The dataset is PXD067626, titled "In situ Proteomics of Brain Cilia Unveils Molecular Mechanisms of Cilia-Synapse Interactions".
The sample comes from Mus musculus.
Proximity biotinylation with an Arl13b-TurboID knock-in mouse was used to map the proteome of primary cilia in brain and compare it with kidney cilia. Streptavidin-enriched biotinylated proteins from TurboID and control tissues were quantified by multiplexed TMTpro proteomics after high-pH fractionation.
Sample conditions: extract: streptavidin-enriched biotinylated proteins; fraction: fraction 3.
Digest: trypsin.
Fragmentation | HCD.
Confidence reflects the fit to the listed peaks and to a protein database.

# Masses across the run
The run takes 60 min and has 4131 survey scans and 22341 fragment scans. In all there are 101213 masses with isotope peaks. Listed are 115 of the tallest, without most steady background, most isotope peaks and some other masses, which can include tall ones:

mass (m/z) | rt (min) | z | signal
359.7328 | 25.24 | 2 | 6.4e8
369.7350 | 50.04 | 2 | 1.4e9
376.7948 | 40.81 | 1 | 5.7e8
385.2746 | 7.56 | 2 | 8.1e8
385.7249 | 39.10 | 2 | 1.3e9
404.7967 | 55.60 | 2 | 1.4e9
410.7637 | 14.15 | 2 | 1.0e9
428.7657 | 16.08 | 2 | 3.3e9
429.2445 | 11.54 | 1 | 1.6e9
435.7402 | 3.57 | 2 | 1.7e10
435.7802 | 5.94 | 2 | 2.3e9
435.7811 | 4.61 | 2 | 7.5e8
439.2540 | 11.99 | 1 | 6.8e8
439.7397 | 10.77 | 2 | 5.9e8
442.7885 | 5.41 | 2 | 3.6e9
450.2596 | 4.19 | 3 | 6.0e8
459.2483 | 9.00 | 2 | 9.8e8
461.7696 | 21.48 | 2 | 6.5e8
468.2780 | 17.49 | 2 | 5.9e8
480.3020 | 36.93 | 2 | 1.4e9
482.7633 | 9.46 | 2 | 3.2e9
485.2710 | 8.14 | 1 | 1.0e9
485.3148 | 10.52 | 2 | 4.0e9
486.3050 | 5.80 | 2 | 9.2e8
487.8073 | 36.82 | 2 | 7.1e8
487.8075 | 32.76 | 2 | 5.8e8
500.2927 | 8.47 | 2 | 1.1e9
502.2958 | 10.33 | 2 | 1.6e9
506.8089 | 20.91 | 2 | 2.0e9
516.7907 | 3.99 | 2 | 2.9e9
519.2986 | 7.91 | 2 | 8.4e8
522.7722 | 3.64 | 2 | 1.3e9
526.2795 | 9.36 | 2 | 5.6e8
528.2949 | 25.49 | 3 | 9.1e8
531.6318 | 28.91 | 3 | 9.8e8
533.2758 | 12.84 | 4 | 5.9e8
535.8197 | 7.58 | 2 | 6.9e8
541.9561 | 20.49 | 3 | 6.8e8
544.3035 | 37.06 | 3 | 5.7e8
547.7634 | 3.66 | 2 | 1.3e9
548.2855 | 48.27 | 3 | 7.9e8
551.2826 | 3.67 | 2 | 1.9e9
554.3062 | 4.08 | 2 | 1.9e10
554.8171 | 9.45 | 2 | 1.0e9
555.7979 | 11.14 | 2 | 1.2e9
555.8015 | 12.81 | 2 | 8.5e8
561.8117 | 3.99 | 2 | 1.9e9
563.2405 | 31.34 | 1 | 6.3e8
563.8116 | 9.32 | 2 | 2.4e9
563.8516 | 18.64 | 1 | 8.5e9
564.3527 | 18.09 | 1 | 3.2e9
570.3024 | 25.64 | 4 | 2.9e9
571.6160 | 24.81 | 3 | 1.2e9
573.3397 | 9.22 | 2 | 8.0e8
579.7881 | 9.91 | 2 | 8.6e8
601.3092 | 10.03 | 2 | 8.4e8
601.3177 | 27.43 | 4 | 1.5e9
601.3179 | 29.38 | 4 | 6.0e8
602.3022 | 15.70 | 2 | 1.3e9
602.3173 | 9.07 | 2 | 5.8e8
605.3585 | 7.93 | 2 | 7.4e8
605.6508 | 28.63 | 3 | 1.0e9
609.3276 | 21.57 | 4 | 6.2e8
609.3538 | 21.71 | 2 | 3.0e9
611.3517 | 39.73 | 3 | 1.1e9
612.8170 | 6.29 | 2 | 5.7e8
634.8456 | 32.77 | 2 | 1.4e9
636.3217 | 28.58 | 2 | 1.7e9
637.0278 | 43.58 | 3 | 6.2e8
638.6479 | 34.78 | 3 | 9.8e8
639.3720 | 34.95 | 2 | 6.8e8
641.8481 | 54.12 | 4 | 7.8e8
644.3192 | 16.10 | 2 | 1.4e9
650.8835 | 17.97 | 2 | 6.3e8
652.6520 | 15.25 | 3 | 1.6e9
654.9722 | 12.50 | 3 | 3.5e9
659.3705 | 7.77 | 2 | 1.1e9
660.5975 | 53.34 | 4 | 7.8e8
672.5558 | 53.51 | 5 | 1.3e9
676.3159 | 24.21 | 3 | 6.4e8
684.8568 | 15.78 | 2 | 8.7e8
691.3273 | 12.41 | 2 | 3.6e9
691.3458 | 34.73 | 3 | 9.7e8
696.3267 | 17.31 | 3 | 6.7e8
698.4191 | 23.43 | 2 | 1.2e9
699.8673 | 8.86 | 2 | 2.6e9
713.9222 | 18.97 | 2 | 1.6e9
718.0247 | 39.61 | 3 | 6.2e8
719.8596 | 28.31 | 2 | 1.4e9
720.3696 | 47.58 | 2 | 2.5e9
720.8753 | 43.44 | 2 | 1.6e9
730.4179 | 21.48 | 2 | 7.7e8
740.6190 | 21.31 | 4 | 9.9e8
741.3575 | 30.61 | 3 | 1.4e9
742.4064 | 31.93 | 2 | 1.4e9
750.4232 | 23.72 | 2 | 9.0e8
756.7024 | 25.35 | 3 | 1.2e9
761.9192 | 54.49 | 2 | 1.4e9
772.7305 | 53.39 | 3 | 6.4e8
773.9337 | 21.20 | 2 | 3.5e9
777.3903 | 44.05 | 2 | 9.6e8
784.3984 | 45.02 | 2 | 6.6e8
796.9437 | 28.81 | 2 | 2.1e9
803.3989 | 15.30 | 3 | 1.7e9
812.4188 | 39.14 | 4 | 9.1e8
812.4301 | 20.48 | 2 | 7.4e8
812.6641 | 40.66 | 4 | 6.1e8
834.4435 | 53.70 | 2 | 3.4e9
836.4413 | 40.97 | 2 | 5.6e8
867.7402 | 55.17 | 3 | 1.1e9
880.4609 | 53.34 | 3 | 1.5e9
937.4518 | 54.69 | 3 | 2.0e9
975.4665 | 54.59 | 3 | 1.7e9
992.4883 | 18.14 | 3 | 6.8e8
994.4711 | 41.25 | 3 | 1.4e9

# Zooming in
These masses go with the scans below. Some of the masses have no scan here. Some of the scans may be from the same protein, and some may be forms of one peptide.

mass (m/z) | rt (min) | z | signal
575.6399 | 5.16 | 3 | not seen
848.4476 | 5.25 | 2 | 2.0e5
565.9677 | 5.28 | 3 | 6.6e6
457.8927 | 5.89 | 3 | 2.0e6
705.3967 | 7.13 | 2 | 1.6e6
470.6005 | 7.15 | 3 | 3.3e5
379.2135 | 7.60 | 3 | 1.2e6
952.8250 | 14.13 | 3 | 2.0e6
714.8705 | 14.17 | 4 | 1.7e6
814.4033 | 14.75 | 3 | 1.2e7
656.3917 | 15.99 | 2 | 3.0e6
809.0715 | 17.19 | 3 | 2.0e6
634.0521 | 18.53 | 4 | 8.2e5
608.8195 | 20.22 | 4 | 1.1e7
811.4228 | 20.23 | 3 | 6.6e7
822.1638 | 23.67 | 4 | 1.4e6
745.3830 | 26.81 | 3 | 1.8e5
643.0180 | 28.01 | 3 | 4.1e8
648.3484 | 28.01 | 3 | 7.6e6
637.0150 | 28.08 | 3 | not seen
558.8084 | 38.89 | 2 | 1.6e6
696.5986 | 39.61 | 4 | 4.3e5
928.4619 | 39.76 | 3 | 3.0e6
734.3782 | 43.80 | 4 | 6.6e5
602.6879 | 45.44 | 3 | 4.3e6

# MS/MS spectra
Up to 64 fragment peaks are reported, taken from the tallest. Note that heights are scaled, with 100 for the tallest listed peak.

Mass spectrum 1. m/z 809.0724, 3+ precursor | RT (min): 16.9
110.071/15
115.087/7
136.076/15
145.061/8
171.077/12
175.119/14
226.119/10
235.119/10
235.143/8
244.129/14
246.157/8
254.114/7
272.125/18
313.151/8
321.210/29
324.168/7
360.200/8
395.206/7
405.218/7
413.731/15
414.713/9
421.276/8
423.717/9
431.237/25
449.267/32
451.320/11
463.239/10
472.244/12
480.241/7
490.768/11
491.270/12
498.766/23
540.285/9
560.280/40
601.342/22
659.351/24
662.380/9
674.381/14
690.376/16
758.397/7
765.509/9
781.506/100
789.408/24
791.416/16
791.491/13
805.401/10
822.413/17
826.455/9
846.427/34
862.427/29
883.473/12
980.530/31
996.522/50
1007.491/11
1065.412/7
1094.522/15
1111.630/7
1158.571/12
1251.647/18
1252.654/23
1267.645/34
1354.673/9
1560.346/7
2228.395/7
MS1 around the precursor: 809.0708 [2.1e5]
What each peak is: y1+ at 175.119, internal PGA at 226.119, internal P[Oxidation]GT-H2O at 254.114, internal P[Oxidation]GT at 272.125, internal SPGA at 313.151, y3+ at 360.200, y8-NH3++ at 405.218, y8++ at 413.731, a2+ at 421.276, y4+ at 431.237, b2+ at 449.267, y10++ at 498.766, y11-H2O++ at 540.285, y6+ at 601.342, b5+ at 674.381, b6+ at 789.408, y8+ at 826.455, b7+ at 846.427, y9+ at 883.473, y10+ at 996.522, b11+ at 1158.571, y13+ at 1267.645, y14+ at 1354.673
Proposed sequence: [TMTpro]-GSPGADGPAGSP[Oxidation]GTP[Oxidation]GPQGIAGQR, medium
Source protein: Collagen alpha-1(I) chain (Col1a1, P11087), if the peptide is right

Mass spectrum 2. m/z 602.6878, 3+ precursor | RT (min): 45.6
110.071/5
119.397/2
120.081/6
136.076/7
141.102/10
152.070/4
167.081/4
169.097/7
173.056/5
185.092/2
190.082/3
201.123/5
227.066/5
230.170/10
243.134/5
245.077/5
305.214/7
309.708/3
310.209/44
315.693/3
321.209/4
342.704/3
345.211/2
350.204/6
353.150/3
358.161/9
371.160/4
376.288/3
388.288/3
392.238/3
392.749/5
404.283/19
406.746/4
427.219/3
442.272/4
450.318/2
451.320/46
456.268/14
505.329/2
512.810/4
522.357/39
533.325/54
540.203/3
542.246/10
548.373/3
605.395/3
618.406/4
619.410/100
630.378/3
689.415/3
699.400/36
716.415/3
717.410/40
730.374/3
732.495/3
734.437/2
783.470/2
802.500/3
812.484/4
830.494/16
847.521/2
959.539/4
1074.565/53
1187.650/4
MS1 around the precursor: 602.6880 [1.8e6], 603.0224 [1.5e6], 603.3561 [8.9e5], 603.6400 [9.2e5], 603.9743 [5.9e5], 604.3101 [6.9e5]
What each peak is: internal PA-CO at 141.102, internal PS-H2O at 167.081, internal PA at 169.097, internal PS at 185.092, internal SL at 201.123, internal ED-H2O at 227.066, internal LE at 243.134, internal ED at 245.077, intact tag at 305.214, y3++ at 310.209, internal LED at 358.161, a1+ at 376.288, b1+ at 404.283, internal EPSL at 427.219, y1+ at 451.320, a2+ at 505.329, y2+ at 522.357, b2+ at 533.325, internal PSLED at 542.246, y3+ at 619.410, b3+ at 630.378, a4+ at 689.415, b4-H2O+ at 699.400, b4+ at 717.410, y4+ at 732.495, a5+ at 802.500, b5-H2O+ at 812.484, b5+ at 830.494, y5+ at 847.521, b6+ at 959.539, b7+ at 1074.565, b8+ at 1187.650
Proposed sequence: [TMTpro]-VEPSLEDLPAK[TMTpro], high
Source protein: Ermin (Ermn, Q5EBJ4)

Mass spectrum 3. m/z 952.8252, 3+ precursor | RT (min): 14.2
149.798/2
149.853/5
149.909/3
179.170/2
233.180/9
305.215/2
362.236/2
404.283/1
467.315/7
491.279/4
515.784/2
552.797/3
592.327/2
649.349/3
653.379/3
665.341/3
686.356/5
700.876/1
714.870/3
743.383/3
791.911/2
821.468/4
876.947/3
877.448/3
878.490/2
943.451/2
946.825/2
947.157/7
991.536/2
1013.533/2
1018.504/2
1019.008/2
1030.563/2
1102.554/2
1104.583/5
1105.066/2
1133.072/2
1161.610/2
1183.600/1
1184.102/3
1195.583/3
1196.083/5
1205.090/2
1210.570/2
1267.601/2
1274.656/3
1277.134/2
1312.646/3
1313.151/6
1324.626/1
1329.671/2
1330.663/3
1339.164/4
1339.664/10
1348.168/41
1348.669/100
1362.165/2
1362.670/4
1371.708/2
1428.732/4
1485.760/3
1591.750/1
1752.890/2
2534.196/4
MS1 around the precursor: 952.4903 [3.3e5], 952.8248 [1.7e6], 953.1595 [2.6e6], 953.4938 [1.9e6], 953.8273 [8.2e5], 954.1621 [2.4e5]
What each peak is: none
Proposed sequence: unidentified

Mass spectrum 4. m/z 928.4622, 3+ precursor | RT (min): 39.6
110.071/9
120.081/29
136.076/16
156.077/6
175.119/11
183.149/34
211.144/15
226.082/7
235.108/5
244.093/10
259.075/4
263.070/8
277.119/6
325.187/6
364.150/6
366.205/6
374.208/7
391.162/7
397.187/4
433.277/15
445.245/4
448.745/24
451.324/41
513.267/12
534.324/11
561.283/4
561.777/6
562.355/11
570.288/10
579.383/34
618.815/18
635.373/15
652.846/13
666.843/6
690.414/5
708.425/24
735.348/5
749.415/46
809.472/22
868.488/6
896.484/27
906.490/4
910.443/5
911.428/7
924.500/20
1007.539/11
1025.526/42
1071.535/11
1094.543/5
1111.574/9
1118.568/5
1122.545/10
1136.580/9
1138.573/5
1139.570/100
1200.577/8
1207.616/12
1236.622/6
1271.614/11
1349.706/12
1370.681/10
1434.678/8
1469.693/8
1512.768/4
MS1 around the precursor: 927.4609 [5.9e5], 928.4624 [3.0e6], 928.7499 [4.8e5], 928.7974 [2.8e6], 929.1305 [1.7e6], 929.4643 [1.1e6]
What each peak is: Imm-F at 120.081, Imm-Y at 136.076, internal PI-CO at 183.149, internal PI at 211.144, internal EN-H2O at 226.082, internal YA at 235.108, internal EN at 244.093, internal M[Oxidation]D at 263.070, internal FE at 277.119, internal NPI at 325.187, internal YAE at 364.150, internal PIY at 374.208, internal NFE at 391.162, b1+ at 433.277, internal PIYA at 445.245, y1+ at 451.324, b2+ at 534.324, y2-NH3+ at 562.355, y2+ at 579.383, b3+ at 635.373, y3-H2O+ at 690.414, y3+ at 708.425, b4+ at 749.415, y4+ at 809.472, a5+ at 868.488, b5+ at 896.484, y5-H2O+ at 906.490, y5+ at 924.500, y6-CH4SO+ at 1007.539, b6+ at 1025.526, y6+ at 1071.535, a7+ at 1111.574, b7-NH3+ at 1122.545, y7-CH4SO+ at 1136.580, b7+ at 1139.570, y7+ at 1200.577, y8-CH4SO+ at 1207.616, b8+ at 1236.622, y8+ at 1271.614, b9+ at 1349.706, y9-CH4SO+ at 1370.681, y9+ at 1434.678, b10+ at 1512.768
Proposed sequence: [TMTpro]-QTTNFENPIYAEM[Oxidation]DTEQK[TMTpro], high
Source protein: Low-density lipoprotein receptor-related protein 2 (Lrp2, A2ARV4)

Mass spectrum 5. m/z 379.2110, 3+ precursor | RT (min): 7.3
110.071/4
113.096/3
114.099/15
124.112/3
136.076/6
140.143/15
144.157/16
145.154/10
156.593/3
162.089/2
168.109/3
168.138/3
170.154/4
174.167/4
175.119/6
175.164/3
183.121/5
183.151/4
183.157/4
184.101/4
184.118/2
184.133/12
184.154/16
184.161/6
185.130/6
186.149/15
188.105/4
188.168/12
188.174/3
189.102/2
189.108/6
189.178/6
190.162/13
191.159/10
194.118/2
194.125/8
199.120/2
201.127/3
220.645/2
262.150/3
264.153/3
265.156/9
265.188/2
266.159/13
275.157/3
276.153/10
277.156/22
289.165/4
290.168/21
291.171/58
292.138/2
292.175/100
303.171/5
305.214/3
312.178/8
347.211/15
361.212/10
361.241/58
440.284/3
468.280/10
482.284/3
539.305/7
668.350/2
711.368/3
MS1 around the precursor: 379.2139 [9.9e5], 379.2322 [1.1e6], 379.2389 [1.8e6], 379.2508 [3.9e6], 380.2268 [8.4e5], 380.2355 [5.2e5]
What each peak is: Imm-H at 110.071, Imm-Y at 136.076, y2++ at 156.593, y1+ at 175.119, intact tag at 305.214, y2+ at 312.178, a1+ at 440.284, b1+ at 468.280, y4+ at 482.284, y5+ at 539.305, y6+ at 668.350, b4+ at 711.368
Proposed sequence: [TMTpro]-YEGGIHR, fairly high
Source protein: Peptide chain release factor 1, mitochondrial (Mtrf1, Q8K126)

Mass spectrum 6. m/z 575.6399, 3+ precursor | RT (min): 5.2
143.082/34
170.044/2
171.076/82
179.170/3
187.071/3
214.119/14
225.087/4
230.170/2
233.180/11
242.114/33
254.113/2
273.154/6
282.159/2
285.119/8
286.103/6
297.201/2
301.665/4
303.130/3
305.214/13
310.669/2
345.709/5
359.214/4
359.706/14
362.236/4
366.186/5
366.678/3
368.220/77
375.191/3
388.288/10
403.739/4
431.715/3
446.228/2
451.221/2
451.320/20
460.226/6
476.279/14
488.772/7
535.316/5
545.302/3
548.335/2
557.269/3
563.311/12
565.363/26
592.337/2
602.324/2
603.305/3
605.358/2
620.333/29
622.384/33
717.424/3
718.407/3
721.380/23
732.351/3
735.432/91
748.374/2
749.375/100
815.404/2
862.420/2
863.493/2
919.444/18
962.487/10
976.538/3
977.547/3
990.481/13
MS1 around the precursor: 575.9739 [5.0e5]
What each peak is: internal P[Oxidation]G-CO at 143.082, internal P[Oxidation]G at 171.076, internal GE at 187.071, internal P[Oxidation]GA at 242.114, internal P[Oxidation]GN at 285.119, intact tag at 305.214, y4-NH3++ at 359.706, b1+ at 362.236, y4++ at 368.220, y5++ at 403.739, y1+ at 451.320, b2+ at 476.279, y7++ at 488.772, a3+ at 535.316, b3-H2O+ at 545.302, y2-NH3+ at 548.335, b3+ at 563.311, y2+ at 565.363, a4+ at 592.337, b4-H2O+ at 602.324, b4-NH3+ at 603.305, y3-NH3+ at 605.358, b4+ at 620.333, y3+ at 622.384, y4-H2O+ at 717.424, y4-NH3+ at 718.407, a5+ at 721.380, b5-NH3+ at 732.351, y4+ at 735.432, b5+ at 749.375, b6+ at 862.420, y6+ at 863.493, b7+ at 919.444, a8+ at 962.487, y7+ at 976.538, y7+ iso1 at 977.547, b8+ at 990.481
Proposed sequence: [TMTpro]-GNSGEP[Oxidation]GAP[Oxidation]GNK[TMTpro], fairly high
Source protein: Collagen alpha-1(I) chain (Col1a1, P11087)

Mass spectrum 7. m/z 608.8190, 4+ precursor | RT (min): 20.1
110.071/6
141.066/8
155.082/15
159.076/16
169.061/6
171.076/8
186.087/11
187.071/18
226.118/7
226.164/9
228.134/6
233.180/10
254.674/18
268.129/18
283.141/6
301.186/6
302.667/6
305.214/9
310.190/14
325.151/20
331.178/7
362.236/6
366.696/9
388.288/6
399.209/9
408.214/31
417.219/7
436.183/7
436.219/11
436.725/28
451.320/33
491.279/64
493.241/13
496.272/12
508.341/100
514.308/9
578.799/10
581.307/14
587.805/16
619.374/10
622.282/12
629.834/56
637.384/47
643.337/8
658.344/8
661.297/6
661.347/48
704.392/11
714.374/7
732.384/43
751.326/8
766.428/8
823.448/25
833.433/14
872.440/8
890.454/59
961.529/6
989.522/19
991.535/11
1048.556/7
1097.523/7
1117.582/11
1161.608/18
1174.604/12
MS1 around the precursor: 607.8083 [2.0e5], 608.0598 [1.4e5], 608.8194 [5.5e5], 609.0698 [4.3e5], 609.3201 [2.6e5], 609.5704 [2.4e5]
What each peak is: internal TG-H2O at 141.066, internal GP at 155.082, internal TG at 159.076, internal GE-H2O at 169.061, internal P[Oxidation]G at 171.076, internal QG at 186.087, internal GE at 187.071, internal GPA at 226.118, y1++ at 226.164, internal VQ at 228.134, y2++ at 254.674, internal GPP[Oxidation] at 268.129, internal QGP at 283.141, intact tag at 305.214, y3-H2O++ at 310.190, internal GPP[Oxidation]G at 325.151, b1+ at 362.236, internal PP[Oxidation]GPA at 436.219, y1+ at 451.320, b2+ at 491.279, internal PP[Oxidation]GPAG at 493.241, y7++ at 496.272, y2+ at 508.341, y9++ at 581.307, y3-H2O+ at 619.374, y10++ at 629.834, y3+ at 637.384, b4-H2O+ at 643.337, y11++ at 658.344, b4+ at 661.347, a5+ at 704.392, b5-H2O+ at 714.374, b5+ at 732.384, y4+ at 766.428, y5+ at 823.448, b6+ at 833.433, b7-H2O+ at 872.440, b7+ at 890.454, a8+ at 961.529, b8+ at 989.522, y7+ at 991.535, y8+ at 1048.556, b9+ at 1117.582, y9+ at 1161.608, b10+ at 1174.604
Proposed sequence: [TMTpro]-GEP[Oxidation]GATGVQGPP[Oxidation]GPAGEEGK[TMTpro], medium
Source protein: Collagen alpha-1(I) chain (Col1a1, P11087), if the peptide is right

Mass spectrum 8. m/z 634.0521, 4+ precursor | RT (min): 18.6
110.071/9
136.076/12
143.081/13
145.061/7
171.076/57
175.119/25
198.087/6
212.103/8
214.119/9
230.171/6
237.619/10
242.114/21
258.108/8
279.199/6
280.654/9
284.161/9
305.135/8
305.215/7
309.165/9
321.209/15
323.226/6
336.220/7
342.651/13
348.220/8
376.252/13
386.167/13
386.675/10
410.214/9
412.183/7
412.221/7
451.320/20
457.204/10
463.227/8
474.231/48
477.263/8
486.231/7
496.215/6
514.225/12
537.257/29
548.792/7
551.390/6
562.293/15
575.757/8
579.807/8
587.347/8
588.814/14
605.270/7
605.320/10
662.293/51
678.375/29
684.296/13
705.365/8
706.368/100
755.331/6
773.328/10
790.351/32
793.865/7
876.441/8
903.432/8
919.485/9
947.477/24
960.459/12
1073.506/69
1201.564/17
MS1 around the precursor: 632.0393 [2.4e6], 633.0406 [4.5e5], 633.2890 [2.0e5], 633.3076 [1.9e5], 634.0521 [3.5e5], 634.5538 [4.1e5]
What each peak is: internal P[Oxidation]G-CO at 143.081, internal GS at 145.061, internal P[Oxidation]G at 171.076, y1+ at 175.119, y4++ at 237.619, internal GAP[Oxidation] at 242.114, internal P[Oxidation]GS at 258.108, internal P[Oxidation]GL at 284.161, intact tag at 305.215, internal P[Oxidation]GSQ at 386.167, y7-H2O++ at 386.675, internal P[Oxidation]GAP[Oxidation]G at 412.183, internal P[Oxidation]GLQ at 412.221, y4-NH3+ at 457.204, y4+ at 474.231, b2+ at 477.263, internal P[Oxidation]GSQGA at 514.225, y10++ at 537.257, y5+ at 605.270, y6+ at 662.293, a5+ at 678.375, b5+ at 706.368, y7-NH3+ at 773.328, y7+ at 790.351, y16++ at 793.865, b7+ at 876.441, y8+ at 903.432, a8+ at 919.485, b8+ at 947.477, y9+ at 960.459, y10+ at 1073.506, y12+ at 1201.564
Proposed sequence: [TMTpro]-GDTGAP[Oxidation]GAP[Oxidation]GSQGAP[Oxidation]GLQGMP[Oxidation]GER, medium
Source protein: Collagen alpha-1(I) chain (Col1a1, P11087), if the peptide is right

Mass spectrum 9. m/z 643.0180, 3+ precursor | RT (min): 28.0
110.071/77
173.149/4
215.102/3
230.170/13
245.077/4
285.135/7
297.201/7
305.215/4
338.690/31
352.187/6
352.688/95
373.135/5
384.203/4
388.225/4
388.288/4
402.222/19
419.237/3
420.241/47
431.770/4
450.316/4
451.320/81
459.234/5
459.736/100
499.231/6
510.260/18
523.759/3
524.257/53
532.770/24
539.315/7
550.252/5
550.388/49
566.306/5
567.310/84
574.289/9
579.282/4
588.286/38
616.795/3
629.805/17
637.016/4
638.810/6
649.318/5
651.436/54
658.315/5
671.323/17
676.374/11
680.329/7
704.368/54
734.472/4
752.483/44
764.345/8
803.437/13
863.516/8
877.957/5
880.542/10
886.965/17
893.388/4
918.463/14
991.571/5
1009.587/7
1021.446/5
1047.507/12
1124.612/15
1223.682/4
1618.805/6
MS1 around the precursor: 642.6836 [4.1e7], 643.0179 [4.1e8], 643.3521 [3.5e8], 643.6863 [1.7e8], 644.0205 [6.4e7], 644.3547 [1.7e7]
What each peak is: Imm-H at 110.071, internal VD at 215.102, internal DE at 245.077, internal FH at 285.135, intact tag at 305.215, b3++ at 352.688, internal DEQ at 373.135, internal FHV at 384.203, b4++ at 402.222, b1+ at 420.241, y5-H2O++ at 431.770, y1+ at 451.320, b5++ at 459.736, internal FHVD at 499.231, b6++ at 524.257, a2+ at 539.315, y2+ at 550.388, b2+ at 567.310, b7-H2O++ at 579.282, b7++ at 588.286, b8-H2O++ at 629.805, precursor-H2O+++ at 637.016, b8++ at 638.810, y3+ at 651.436, a3+ at 676.374, b9-H2O++ at 680.329, b3+ at 704.368, y4-H2O+ at 734.472, y4+ at 752.483, b4+ at 803.437, y5-NH3+ at 863.516, y5+ at 880.542, b5+ at 918.463, y6-H2O+ at 991.571, y6+ at 1009.587, b6+ at 1047.507, y7+ at 1124.612, y8+ at 1223.682
Proposed sequence: [TMTpro]-DFHVDEQTTVK[TMTpro], high
Source protein: Alpha-1-antiproteinase (SERPINA1, P34955, Bos taurus), a common contaminant

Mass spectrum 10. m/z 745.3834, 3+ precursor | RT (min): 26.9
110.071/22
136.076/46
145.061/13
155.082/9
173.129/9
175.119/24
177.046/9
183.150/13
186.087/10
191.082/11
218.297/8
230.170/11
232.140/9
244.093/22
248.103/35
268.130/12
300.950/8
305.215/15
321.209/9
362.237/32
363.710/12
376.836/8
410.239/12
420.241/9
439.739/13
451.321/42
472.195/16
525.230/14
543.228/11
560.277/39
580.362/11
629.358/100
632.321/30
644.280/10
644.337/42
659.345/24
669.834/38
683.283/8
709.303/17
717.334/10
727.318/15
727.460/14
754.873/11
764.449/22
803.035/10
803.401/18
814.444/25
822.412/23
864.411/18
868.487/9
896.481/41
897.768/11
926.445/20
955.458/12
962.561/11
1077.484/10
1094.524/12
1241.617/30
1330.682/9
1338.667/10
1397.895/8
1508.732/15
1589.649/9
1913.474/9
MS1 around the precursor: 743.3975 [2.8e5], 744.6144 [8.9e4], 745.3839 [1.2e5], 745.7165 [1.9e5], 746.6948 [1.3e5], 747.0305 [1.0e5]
What each peak is: y1+ at 175.119, y2+ at 232.140, internal PP[Oxidation]G at 268.130, intact tag at 305.215, b1+ at 362.237, internal PP[Oxidation]GEQ at 525.230, b4+ at 629.358, y6+ at 644.337, y13++ at 669.834, y15++ at 754.873, y16++ at 803.401, y8+ at 814.444, a7+ at 868.487, b7+ at 896.481, y12+ at 1241.617, y13+ at 1338.667, y15+ at 1508.732
Proposed sequence: [TMTpro]-GPP[Oxidation]GPP[Oxidation]GPP[Oxidation]GEQGLP[Oxidation]GIEGR, very low
Source protein: a variant or close relative of Collagen alpha-1(I) chain (Col1a1, P11087), if the peptide is right

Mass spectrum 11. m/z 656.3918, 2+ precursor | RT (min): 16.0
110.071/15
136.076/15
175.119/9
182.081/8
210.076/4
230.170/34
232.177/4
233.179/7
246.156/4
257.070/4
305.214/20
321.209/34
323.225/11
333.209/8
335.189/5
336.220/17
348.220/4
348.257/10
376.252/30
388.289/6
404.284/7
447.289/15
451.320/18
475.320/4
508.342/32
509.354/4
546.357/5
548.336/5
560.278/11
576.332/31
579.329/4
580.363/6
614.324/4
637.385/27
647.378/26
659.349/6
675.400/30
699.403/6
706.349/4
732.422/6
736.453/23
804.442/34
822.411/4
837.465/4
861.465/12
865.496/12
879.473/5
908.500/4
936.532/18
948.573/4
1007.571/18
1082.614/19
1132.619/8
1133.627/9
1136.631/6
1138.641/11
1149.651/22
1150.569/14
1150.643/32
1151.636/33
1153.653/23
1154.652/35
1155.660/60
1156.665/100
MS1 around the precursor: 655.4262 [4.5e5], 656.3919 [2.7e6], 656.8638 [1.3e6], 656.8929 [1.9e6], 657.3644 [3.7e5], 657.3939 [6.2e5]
What each peak is: intact tag at 305.214, a1+ at 348.257, b1+ at 376.252, y1+ at 451.320, b2+ at 475.320, y2+ at 580.363, y3+ at 637.385, b4+ at 675.400, b5+ at 732.422, y5+ at 837.465, b6+ at 861.465, y6+ at 936.532
Proposed sequence: [TMTpro]-AVEAGEK[TMTpro], low

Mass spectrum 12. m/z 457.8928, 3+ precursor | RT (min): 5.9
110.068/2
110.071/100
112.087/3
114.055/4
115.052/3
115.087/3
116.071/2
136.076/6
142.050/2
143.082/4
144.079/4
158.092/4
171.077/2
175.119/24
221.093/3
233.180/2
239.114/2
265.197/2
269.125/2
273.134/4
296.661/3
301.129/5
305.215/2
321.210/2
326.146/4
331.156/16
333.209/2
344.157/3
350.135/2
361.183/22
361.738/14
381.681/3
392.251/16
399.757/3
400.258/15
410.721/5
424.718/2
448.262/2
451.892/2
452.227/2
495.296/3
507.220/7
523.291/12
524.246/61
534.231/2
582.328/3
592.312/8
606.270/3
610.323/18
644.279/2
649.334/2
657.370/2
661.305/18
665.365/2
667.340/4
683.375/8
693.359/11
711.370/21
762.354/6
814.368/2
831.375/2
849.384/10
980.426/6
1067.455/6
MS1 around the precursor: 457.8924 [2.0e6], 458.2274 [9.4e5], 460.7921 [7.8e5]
What each peak is: Imm-H at 110.071, Imm-R-NH3 at 112.087, Imm-Y at 136.076, y1-NH3+ at 158.092, y1+ at 175.119, internal YG at 221.093, internal TH at 239.114, internal HY-CO at 273.134, internal HY at 301.129, intact tag at 305.215, internal STH at 326.146, y5++ at 331.156, y3-NH3+ at 344.157, internal YGE at 350.135, y3+ at 361.183, y6++ at 381.681, b1+ at 392.251, b5++ at 424.718, precursor-H2O+++ at 451.892, precursor-H2O+++ iso1 at 452.227, a2+ at 495.296, y4-NH3+ at 507.220, b2+ at 523.291, y4+ at 524.246, a3+ at 582.328, b3-H2O+ at 592.312, b3+ at 610.323, y5-NH3+ at 644.279, y5+ at 661.305, a4+ at 683.375, b4-H2O+ at 693.359, b4+ at 711.370, y6+ at 762.354, y7-H2O+ at 831.375, y7+ at 849.384, y8+ at 980.426
Proposed sequence: [TMTpro]-SMSTHYGER, high
Source protein: Low-density lipoprotein receptor-related protein 2 (Lrp2, A2ARV4)

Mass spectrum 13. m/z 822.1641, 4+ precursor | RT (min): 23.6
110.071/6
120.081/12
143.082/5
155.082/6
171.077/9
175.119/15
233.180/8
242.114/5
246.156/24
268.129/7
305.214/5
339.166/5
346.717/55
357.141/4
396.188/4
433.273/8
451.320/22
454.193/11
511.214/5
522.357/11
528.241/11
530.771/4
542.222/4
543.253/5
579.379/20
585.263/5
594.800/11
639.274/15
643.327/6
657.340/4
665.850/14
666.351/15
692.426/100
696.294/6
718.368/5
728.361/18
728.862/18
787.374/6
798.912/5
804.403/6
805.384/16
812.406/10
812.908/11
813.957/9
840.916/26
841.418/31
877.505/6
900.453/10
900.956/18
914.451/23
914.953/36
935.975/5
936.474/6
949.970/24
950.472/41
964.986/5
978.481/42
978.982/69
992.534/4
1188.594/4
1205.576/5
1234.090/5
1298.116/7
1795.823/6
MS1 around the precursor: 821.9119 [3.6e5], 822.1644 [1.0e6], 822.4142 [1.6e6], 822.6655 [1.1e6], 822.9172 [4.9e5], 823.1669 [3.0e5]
What each peak is: Imm-F at 120.081, internal P[Oxidation]G-CO at 143.082, internal GP at 155.082, internal P[Oxidation]G at 171.077, internal QP[Oxidation] at 242.114, internal GPP[Oxidation] at 268.129, intact tag at 305.214, internal AGPP[Oxidation] at 339.166, y4++ at 346.717, internal AP[Oxidation]GD at 357.141, internal P[Oxidation]GPAG at 396.188, b2+ at 433.273, y1+ at 451.320, internal PP[Oxidation]GAD at 454.193, internal PP[Oxidation]GADG at 511.214, y2+ at 522.357, b8++ at 530.771, internal P[Oxidation]GADGQ at 542.222, internal P[Oxidation]GPAGF at 543.253, y3+ at 579.379, b10++ at 594.800, b11++ at 643.327, y11-NH3++ at 657.340, y11++ at 665.850, y11++ iso1 at 666.351, y4+ at 692.426, b5+ at 718.368, b13++ at 728.361, b13++ iso1 at 728.862, b15++ at 812.406, b15++ iso1 at 812.908, b16++ at 840.916, b16++ iso1 at 841.418, y6+ at 877.505, b17++ at 914.451, b17++ iso1 at 914.953, y18-NH3++ at 935.975, y18-NH3++ iso1 at 936.474, b18++ at 949.970, b18++ iso1 at 950.472, b19++ at 978.481, b19++ iso1 at 978.982, y7+ at 992.534, b10+ at 1188.594
Proposed sequence: [TMTpro]-GAP[Oxidation]GDRGEAGPP[Oxidation]GPAGFAGPP[Oxidation]GADGQP[Oxidation]GAK[TMTpro], medium
Source protein: Collagen alpha-1(I) chain (Col1a1, P11087), if the peptide is right

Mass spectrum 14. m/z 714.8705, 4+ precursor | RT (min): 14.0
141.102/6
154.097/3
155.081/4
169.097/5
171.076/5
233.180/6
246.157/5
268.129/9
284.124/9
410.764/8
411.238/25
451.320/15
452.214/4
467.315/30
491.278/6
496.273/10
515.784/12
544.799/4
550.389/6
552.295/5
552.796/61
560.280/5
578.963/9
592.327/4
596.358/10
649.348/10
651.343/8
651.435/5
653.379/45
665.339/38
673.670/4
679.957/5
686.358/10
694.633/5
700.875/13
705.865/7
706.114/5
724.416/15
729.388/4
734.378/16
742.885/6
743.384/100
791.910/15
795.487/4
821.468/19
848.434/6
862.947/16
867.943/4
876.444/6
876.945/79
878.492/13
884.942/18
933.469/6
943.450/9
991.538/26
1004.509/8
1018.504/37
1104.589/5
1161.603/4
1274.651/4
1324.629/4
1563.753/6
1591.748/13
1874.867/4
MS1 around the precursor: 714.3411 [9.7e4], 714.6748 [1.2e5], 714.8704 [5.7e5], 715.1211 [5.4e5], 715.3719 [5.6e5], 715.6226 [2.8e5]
What each peak is: none
Proposed sequence: no confident match

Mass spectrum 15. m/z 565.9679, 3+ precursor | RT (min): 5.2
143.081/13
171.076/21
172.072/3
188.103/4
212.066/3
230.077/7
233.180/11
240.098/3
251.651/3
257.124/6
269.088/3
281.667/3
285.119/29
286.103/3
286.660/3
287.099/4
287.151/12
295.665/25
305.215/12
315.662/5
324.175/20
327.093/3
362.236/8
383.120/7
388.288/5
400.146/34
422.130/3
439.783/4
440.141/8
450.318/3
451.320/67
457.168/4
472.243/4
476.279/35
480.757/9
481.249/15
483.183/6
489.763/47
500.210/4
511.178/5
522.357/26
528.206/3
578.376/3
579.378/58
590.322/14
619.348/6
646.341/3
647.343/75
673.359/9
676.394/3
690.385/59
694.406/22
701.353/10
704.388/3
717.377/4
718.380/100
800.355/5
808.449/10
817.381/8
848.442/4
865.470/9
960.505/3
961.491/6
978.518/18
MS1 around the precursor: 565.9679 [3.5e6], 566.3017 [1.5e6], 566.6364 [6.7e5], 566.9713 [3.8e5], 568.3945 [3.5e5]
What each peak is: internal P[Oxidation]G-CO at 143.081, internal P[Oxidation]G at 171.076, internal NG at 172.072, internal ND at 230.077, internal P[Oxidation]GN at 285.119, internal GND at 287.099, intact tag at 305.215, b1+ at 362.236, internal P[Oxidation]GND at 400.146, y1+ at 451.320, internal P[Oxidation]GNDG at 457.168, b2+ at 476.279, y7-H2O++ at 480.757, y7-NH3++ at 481.249, y7++ at 489.763, y2+ at 522.357, internal P[Oxidation]GNDGA at 528.206, y3+ at 579.378, b3+ at 590.322, a4+ at 619.348, b4+ at 647.343, y4-H2O+ at 676.394, a5+ at 690.385, y4+ at 694.406, b5-NH3+ at 701.353, b5+ at 718.380, y5+ at 808.449, y6-NH3+ at 848.442, y6+ at 865.470, y7-H2O+ at 960.505, y7-NH3+ at 961.491, y7+ at 978.518
Proposed sequence: [TMTpro]-GNNGAP[Oxidation]GNDGAK[TMTpro], fairly high
Source protein: Collagen alpha-1(I) chain (Col1a1, P11087)

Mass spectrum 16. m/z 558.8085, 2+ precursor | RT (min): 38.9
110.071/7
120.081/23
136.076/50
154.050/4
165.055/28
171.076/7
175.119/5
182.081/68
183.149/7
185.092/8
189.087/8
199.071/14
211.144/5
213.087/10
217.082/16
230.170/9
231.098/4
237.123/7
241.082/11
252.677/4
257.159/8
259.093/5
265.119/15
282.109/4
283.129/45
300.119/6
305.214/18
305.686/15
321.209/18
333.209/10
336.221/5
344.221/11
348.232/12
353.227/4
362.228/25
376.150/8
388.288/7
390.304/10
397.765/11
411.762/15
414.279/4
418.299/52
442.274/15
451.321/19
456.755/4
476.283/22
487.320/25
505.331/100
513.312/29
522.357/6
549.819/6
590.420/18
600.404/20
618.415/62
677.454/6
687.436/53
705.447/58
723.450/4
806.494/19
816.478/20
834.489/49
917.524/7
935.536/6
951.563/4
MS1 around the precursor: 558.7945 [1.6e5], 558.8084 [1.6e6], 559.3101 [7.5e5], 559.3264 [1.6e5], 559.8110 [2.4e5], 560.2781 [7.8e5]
What each peak is: Imm-Y at 136.076, y1+ at 182.081, internal SE-CO at 189.087, internal SE-H2O at 199.071, internal ET-H2O at 213.087, internal SE at 217.082, internal ET at 231.098, y2-H2O+ at 265.119, y2+ at 283.129, intact tag at 305.214, a1+ at 390.304, b1+ at 418.299, b2-H2O+ at 487.320, b2+ at 505.331, a3+ at 590.420, b3-H2O+ at 600.404, b3+ at 618.415, a4+ at 677.454, b4-H2O+ at 687.436, b4+ at 705.447, a5+ at 806.494, b5-H2O+ at 816.478, b5+ at 834.489, b6-H2O+ at 917.524, b6+ at 935.536
Proposed sequence: [TMTpro]-LSISETY, high
Source protein: Alpha-1-antiproteinase (SERPINA1, P34955, Bos taurus), a common contaminant

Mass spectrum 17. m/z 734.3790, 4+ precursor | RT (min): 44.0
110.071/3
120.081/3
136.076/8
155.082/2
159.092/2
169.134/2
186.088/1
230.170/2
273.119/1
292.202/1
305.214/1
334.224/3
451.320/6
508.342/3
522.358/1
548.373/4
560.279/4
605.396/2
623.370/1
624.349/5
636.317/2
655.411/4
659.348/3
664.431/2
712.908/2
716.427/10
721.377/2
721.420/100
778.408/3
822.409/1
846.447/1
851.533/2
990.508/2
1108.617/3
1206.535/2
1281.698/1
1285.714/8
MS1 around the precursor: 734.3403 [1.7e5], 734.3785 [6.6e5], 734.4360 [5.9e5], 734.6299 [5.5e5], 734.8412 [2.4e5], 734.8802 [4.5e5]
What each peak is: Imm-F at 120.081, intact tag at 305.214, y1+ at 451.320, y2+ at 508.342, b3+ at 636.317, y3+ at 655.411, b5+ at 846.447, y5+ at 851.533, b7+ at 990.508
Proposed sequence: [TMTpro]-EDSPLGSPGSQPGTPDEQPVFGK[TMTpro], fairly high
Source protein: Ermin (Ermn, Q5EBJ4)

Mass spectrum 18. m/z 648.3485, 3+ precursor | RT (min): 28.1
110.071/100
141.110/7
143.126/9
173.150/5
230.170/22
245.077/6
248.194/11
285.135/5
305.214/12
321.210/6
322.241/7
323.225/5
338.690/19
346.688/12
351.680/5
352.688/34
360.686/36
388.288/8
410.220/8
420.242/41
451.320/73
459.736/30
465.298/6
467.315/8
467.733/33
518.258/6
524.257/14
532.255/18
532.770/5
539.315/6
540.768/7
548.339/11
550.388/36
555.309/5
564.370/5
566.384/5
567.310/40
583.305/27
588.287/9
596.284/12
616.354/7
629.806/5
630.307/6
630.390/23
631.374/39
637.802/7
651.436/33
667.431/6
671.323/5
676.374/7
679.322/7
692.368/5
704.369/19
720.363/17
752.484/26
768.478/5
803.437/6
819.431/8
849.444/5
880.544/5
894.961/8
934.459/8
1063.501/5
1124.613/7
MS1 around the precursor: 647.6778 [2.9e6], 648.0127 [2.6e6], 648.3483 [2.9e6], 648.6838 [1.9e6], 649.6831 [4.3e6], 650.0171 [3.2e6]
Against scan 9, the neutral mass is about 15.99 Da heavier. Recurring here: that scan's b1+, b2+, y1+, y2+, y3+, y4+, y5+ and y7+. Shifted by that mass, divided by the ion's charge: that scan's b3+ to 720.363, b3++ to 360.686, b4+ to 819.431, b4++ to 410.220, b5+ to 934.459.
What each peak is: Imm-H at 110.071, internal DE at 245.077, intact tag at 305.214, b3-H2O++ at 351.680, b3++ at 360.686, b4++ at 410.220, b1+ at 420.242, y1+ at 451.320, b5++ at 467.733, b6++ at 532.255, a2+ at 539.315, y2+ at 550.388, b2+ at 567.310, b7++ at 596.284, b8-H2O++ at 637.802, y3+ at 651.436, a3+ at 692.368, b3+ at 720.363, y4+ at 752.484, b4+ at 819.431, y5+ at 880.544, b5+ at 934.459, b6+ at 1063.501, y7+ at 1124.613
Proposed sequence: [TMTpro]-DFH[Oxidation]VDEQTTVK[TMTpro], medium
Source protein: Alpha-1-antiproteinase (SERPINA1, P34955, Bos taurus), a common contaminant, if the peptide is right

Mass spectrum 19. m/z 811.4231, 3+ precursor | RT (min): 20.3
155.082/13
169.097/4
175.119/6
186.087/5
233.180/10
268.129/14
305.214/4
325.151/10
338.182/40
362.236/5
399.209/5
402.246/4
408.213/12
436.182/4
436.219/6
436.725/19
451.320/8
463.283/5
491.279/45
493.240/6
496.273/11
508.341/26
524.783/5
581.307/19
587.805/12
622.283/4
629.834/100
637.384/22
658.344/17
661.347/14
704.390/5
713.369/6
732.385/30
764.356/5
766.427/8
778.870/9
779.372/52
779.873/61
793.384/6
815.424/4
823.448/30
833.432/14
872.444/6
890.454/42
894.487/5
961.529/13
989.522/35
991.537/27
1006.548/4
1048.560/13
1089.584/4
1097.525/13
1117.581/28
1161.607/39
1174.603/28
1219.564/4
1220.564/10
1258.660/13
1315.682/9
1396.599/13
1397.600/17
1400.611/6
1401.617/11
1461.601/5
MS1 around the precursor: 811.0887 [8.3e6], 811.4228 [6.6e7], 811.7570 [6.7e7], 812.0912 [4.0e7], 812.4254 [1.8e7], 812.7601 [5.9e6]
What each peak is: internal GP at 155.082, internal PA at 169.097, internal QG at 186.087, internal GPP[Oxidation] at 268.129, intact tag at 305.214, internal GPP[Oxidation]G at 325.151, b1+ at 362.236, internal PP[Oxidation]GPA at 436.219, y1+ at 451.320, a2+ at 463.283, b2+ at 491.279, internal PP[Oxidation]GPAG at 493.240, y7++ at 496.273, y2+ at 508.341, y8++ at 524.783, y9++ at 581.307, y10++ at 629.834, y3+ at 637.384, y11++ at 658.344, b4+ at 661.347, a5+ at 704.390, y12-H2O++ at 713.369, b5+ at 732.385, y4+ at 766.427, b6-H2O+ at 815.424, y5+ at 823.448, b6+ at 833.432, b7-H2O+ at 872.444, b7+ at 890.454, y6+ at 894.487, a8+ at 961.529, b8+ at 989.522, y7+ at 991.537, y8+ at 1048.560, a9+ at 1089.584, b9+ at 1117.581, y9+ at 1161.607, b10+ at 1174.603, y10+ at 1258.660, y11+ at 1315.682
Proposed sequence: [TMTpro]-GEP[Oxidation]GATGVQGPP[Oxidation]GPAGEEGK[TMTpro], medium
Source protein: Collagen alpha-1(I) chain (Col1a1, P11087), if the peptide is right

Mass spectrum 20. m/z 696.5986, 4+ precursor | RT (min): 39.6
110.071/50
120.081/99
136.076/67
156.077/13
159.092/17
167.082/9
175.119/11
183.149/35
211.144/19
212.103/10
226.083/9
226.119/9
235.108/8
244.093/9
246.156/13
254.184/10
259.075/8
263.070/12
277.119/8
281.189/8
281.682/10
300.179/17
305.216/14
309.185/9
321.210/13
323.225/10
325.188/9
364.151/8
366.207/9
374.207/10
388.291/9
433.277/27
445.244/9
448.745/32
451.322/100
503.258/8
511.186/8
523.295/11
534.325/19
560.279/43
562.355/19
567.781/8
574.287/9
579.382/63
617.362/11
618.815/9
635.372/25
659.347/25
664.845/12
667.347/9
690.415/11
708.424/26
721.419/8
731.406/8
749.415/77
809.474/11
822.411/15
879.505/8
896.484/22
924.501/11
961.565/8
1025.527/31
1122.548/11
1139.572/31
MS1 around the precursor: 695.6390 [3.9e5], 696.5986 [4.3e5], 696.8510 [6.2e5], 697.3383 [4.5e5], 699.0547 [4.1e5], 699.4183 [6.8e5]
Same neutral mass as scan 4, at another charge and at about the same time. Shared peaks include that scan's b5+, b6+, b7+, y1+, y2+, y3+, y4+ and y5+.
What each peak is: Imm-F at 120.081, Imm-Y at 136.076, internal PI-CO at 183.149, internal PI at 211.144, internal NP at 212.103, internal EN-H2O at 226.083, internal YA at 235.108, internal EN at 244.093, internal M[Oxidation]D at 263.070, internal FE at 277.119, y2-NH3++ at 281.682, intact tag at 305.216, internal NPI at 325.188, internal YAE at 364.151, internal PIY at 374.207, b1+ at 433.277, internal PIYA at 445.244, y1+ at 451.322, internal YAEM[Oxidation] at 511.186, b2+ at 534.325, y2-NH3+ at 562.355, internal PIYAE at 574.287, y2+ at 579.382, b3-H2O+ at 617.362, b3+ at 635.372, y3-H2O+ at 690.415, y3+ at 708.424, a4+ at 721.419, b4-H2O+ at 731.406, b4+ at 749.415, y4+ at 809.474, b5+ at 896.484, y5+ at 924.501, b6+ at 1025.527, b7-NH3+ at 1122.548, b7+ at 1139.572
Proposed sequence: [TMTpro]-QTTNFENPIYAEM[Oxidation]DTEQK[TMTpro], high
Source protein: Low-density lipoprotein receptor-related protein 2 (Lrp2, A2ARV4)

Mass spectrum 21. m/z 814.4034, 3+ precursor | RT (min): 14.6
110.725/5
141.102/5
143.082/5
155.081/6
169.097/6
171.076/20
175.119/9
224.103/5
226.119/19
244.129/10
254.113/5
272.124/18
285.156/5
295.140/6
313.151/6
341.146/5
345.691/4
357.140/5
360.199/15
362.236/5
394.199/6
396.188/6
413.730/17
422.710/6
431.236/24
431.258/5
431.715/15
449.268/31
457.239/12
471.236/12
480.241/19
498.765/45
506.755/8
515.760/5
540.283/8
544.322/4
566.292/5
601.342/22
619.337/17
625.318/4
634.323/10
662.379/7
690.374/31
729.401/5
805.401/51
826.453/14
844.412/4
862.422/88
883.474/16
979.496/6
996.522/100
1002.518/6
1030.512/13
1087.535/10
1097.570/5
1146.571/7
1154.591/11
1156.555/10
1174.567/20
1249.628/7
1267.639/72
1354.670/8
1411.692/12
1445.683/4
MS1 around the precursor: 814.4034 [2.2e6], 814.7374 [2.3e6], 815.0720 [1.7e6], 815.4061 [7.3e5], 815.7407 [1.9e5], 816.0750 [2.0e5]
What each peak is: internal PA-CO at 141.102, internal P[Oxidation]G-CO at 143.082, internal GP at 155.081, internal PA at 169.097, internal P[Oxidation]G at 171.076, y1+ at 175.119, internal PQ at 226.119, internal P[Oxidation]GT-H2O at 254.113, internal P[Oxidation]GT at 272.124, internal PAGS at 313.151, internal ADGP at 341.146, internal P[Oxidation]GAD at 357.140, y3+ at 360.199, b1+ at 362.236, internal P[Oxidation]GPQ at 396.188, y8++ at 413.730, y4+ at 431.236, b2-H2O+ at 431.258, b2+ at 449.268, y10++ at 498.765, y11-H2O++ at 540.283, y5+ at 544.322, internal P[Oxidation]GPQGI at 566.292, y6+ at 601.342, b4+ at 619.337, y13-H2O++ at 625.318, y13++ at 634.323, a5+ at 662.379, b5+ at 690.374, y7+ at 729.401, b6+ at 805.401, y8+ at 826.453, b7-H2O+ at 844.412, b7+ at 862.422, y9+ at 883.474, y10-NH3+ at 979.496, y10+ at 996.522, a9+ at 1002.518, b9+ at 1030.512, b10+ at 1087.535, y11+ at 1097.570, a11+ at 1146.571, y12+ at 1154.591, b11-H2O+ at 1156.555, b11+ at 1174.567, y13-H2O+ at 1249.628, y13+ at 1267.639, y14+ at 1354.670, y15+ at 1411.692, b14+ at 1445.683
Proposed sequence: [TMTpro]-GSP[Oxidation]GADGPAGSP[Oxidation]GTP[Oxidation]GPQGIAGQR, medium
Source protein: Collagen alpha-1(I) chain (Col1a1, P11087), if the peptide is right

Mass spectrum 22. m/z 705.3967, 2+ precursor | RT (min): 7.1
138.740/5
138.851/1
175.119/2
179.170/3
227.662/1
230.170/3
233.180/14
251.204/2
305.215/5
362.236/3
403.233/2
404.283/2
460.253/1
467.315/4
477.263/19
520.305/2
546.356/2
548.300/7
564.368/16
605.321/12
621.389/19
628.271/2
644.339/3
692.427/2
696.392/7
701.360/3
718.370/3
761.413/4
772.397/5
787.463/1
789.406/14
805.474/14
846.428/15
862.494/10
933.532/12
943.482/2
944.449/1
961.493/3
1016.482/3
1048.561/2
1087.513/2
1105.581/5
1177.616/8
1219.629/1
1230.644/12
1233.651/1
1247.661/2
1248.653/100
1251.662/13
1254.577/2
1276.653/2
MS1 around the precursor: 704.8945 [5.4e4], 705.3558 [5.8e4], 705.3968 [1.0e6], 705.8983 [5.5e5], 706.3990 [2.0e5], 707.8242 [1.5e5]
What each peak is: intact tag at 305.215, b1+ at 362.236, b2+ at 477.263, a3+ at 520.305, y2-H2O+ at 546.356, b3+ at 548.300, y2+ at 564.368, b4+ at 605.321, y3+ at 621.389, y4+ at 692.427, precursor-H2O++ at 696.392, b5+ at 718.370, a6+ at 761.413, b6+ at 789.406, y5+ at 805.474, b7+ at 846.428, y6+ at 862.494, y7+ at 933.532, y8+ at 1048.561
Proposed sequence: [TMTpro]-GDAGP[Oxidation]AGP[Oxidation]K[TMTpro], fairly high
Source protein: Collagen alpha-1(I) chain (Col1a1, P11087)

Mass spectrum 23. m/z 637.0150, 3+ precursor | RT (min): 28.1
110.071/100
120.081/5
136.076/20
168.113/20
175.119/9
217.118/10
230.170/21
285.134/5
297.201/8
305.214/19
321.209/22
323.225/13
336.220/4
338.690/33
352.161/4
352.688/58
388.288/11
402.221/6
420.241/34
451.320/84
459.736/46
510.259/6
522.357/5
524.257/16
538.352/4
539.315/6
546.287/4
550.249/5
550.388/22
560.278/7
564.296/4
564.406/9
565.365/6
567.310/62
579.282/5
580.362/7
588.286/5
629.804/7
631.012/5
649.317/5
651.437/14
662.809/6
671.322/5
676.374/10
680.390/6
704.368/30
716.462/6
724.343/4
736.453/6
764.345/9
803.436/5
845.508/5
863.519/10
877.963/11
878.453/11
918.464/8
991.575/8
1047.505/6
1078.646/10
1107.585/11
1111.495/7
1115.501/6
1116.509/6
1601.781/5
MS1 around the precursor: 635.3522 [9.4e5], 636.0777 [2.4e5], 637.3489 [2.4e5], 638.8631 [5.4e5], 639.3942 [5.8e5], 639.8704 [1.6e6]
Against scan 9, this peptide measures about 18.01 Da lighter. The peaks in common include scan 9's b5+, b5++, b6+, b6++, b7++, y1+, y2+ and y3+. Moved by the same mass, divided by the ion's charge: that scan's b8++ to 629.804, y6+ to 991.575.
What each peak is: Imm-H at 110.071, Imm-F at 120.081, internal FH at 285.134, intact tag at 305.214, internal HVD at 352.161, b3++ at 352.688, b4++ at 402.221, b1+ at 420.241, y1+ at 451.320, b5++ at 459.736, b6++ at 524.257, a2+ at 539.315, y2+ at 550.388, b2+ at 567.310, b7-H2O++ at 579.282, b7++ at 588.286, b8++ at 629.804, precursor-H2O+++ at 631.012, y3+ at 651.437, b9-H2O++ at 671.322, a3+ at 676.374, b3+ at 704.368, y4-H2O+ at 716.462, b4+ at 803.436, y5-NH3+ at 845.508, b5+ at 918.464, y6+ at 991.575, b6+ at 1047.505
Proposed sequence: [TMTpro]-DFHVDEQT[Dehydrated]TVK[TMTpro], fairly high
Source protein: Alpha-1-antiproteinase (SERPINA1, P34955, Bos taurus), a common contaminant

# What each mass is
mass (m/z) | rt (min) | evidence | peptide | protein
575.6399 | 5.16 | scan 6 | [TMTpro]-GNSGEP[Oxidation]GAP[Oxidation]GNK[TMTpro] | Col1a1
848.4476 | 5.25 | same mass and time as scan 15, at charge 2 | [TMTpro]-GNNGAP[Oxidation]GNDGAK[TMTpro] | Col1a1
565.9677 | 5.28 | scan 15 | [TMTpro]-GNNGAP[Oxidation]GNDGAK[TMTpro] | Col1a1
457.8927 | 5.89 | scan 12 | [TMTpro]-SMSTHYGER | Lrp2
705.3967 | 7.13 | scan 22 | [TMTpro]-GDAGP[Oxidation]AGP[Oxidation]K[TMTpro] | Col1a1
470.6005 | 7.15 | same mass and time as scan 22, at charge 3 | [TMTpro]-GDAGP[Oxidation]AGP[Oxidation]K[TMTpro] | Col1a1
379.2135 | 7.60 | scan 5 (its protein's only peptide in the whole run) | [TMTpro]-YEGGIHR | Mtrf1 (rests on one peptide)
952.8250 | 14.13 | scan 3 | no label | -
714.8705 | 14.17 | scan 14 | no label | -
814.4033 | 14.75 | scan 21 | [TMTpro]-GSP[Oxidation]GADGPAGSP[Oxidation]GTP[Oxidation]GPQGIAGQR (uncertain) | Col1a1, if the peptide is right
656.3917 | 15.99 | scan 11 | [TMTpro]-AVEAGEK[TMTpro] (uncertain) | -
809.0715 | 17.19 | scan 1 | [TMTpro]-GSPGADGPAGSP[Oxidation]GTP[Oxidation]GPQGIAGQR (uncertain) | Col1a1, if the peptide is right
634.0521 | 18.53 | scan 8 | [TMTpro]-GDTGAP[Oxidation]GAP[Oxidation]GSQGAP[Oxidation]GLQGMP[Oxidation]GER (uncertain) | Col1a1, if the peptide is right
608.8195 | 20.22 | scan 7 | [TMTpro]-GEP[Oxidation]GATGVQGPP[Oxidation]GPAGEEGK[TMTpro] (uncertain) | Col1a1, if the peptide is right
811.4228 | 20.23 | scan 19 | [TMTpro]-GEP[Oxidation]GATGVQGPP[Oxidation]GPAGEEGK[TMTpro] (uncertain) | Col1a1, if the peptide is right
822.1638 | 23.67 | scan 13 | [TMTpro]-GAP[Oxidation]GDRGEAGPP[Oxidation]GPAGFAGPP[Oxidation]GADGQP[Oxidation]GAK[TMTpro] (uncertain) | Col1a1, if the peptide is right
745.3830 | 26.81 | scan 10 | [TMTpro]-GPP[Oxidation]GPP[Oxidation]GPP[Oxidation]GEQGLP[Oxidation]GIEGR (only a guess) | a variant or close relative of Col1a1, if the peptide is right
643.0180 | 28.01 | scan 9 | [TMTpro]-DFHVDEQTTVK[TMTpro] | SERPINA1 of Bos taurus, a contaminant
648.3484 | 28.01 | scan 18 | [TMTpro]-DFH[Oxidation]VDEQTTVK[TMTpro] (uncertain) | SERPINA1 of Bos taurus, a contaminant, if the peptide is right
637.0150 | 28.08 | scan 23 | [TMTpro]-DFHVDEQT[Dehydrated]TVK[TMTpro] | SERPINA1 of Bos taurus, a contaminant
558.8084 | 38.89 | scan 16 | [TMTpro]-LSISETY | SERPINA1 of Bos taurus, a contaminant
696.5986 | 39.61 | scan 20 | [TMTpro]-QTTNFENPIYAEM[Oxidation]DTEQK[TMTpro] | Lrp2
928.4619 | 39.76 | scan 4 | [TMTpro]-QTTNFENPIYAEM[Oxidation]DTEQK[TMTpro] | Lrp2
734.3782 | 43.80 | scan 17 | [TMTpro]-EDSPLGSPGSQPGTPDEQPVFGK[TMTpro] | Ermn
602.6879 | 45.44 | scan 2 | [TMTpro]-VEPSLEDLPAK[TMTpro] | Ermn

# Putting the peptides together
- Scans 2 and 17: 2 peptides of Ermin (Ermn, Q5EBJ4). These scans cover residues 45-55 and 221-243 of its 281 residues.
- Scans 4, 12 and 20: 2 peptides of Low-density lipoprotein receptor-related protein 2 (Lrp2, A2ARV4). These scans cover residues 4040-4048 and 4597-4614 of its 4660 residues.
- Scans 6, 15 and 22: 3 peptides of Collagen alpha-1(I) chain (Col1a1, P11087). These scans cover residues 267-275, 420-431 and 687-698 of its 1453 residues. Scans 1, 7, 8, 10, 13, 19 and 21 may belong here too.
- Scans 9, 16 and 23: 2 peptides of Alpha-1-antiproteinase (SERPINA1, P34955, Bos taurus), a common contaminant. These scans cover residues 229-239 and 313-319 of its 416 residues. Scan 18 may belong here too.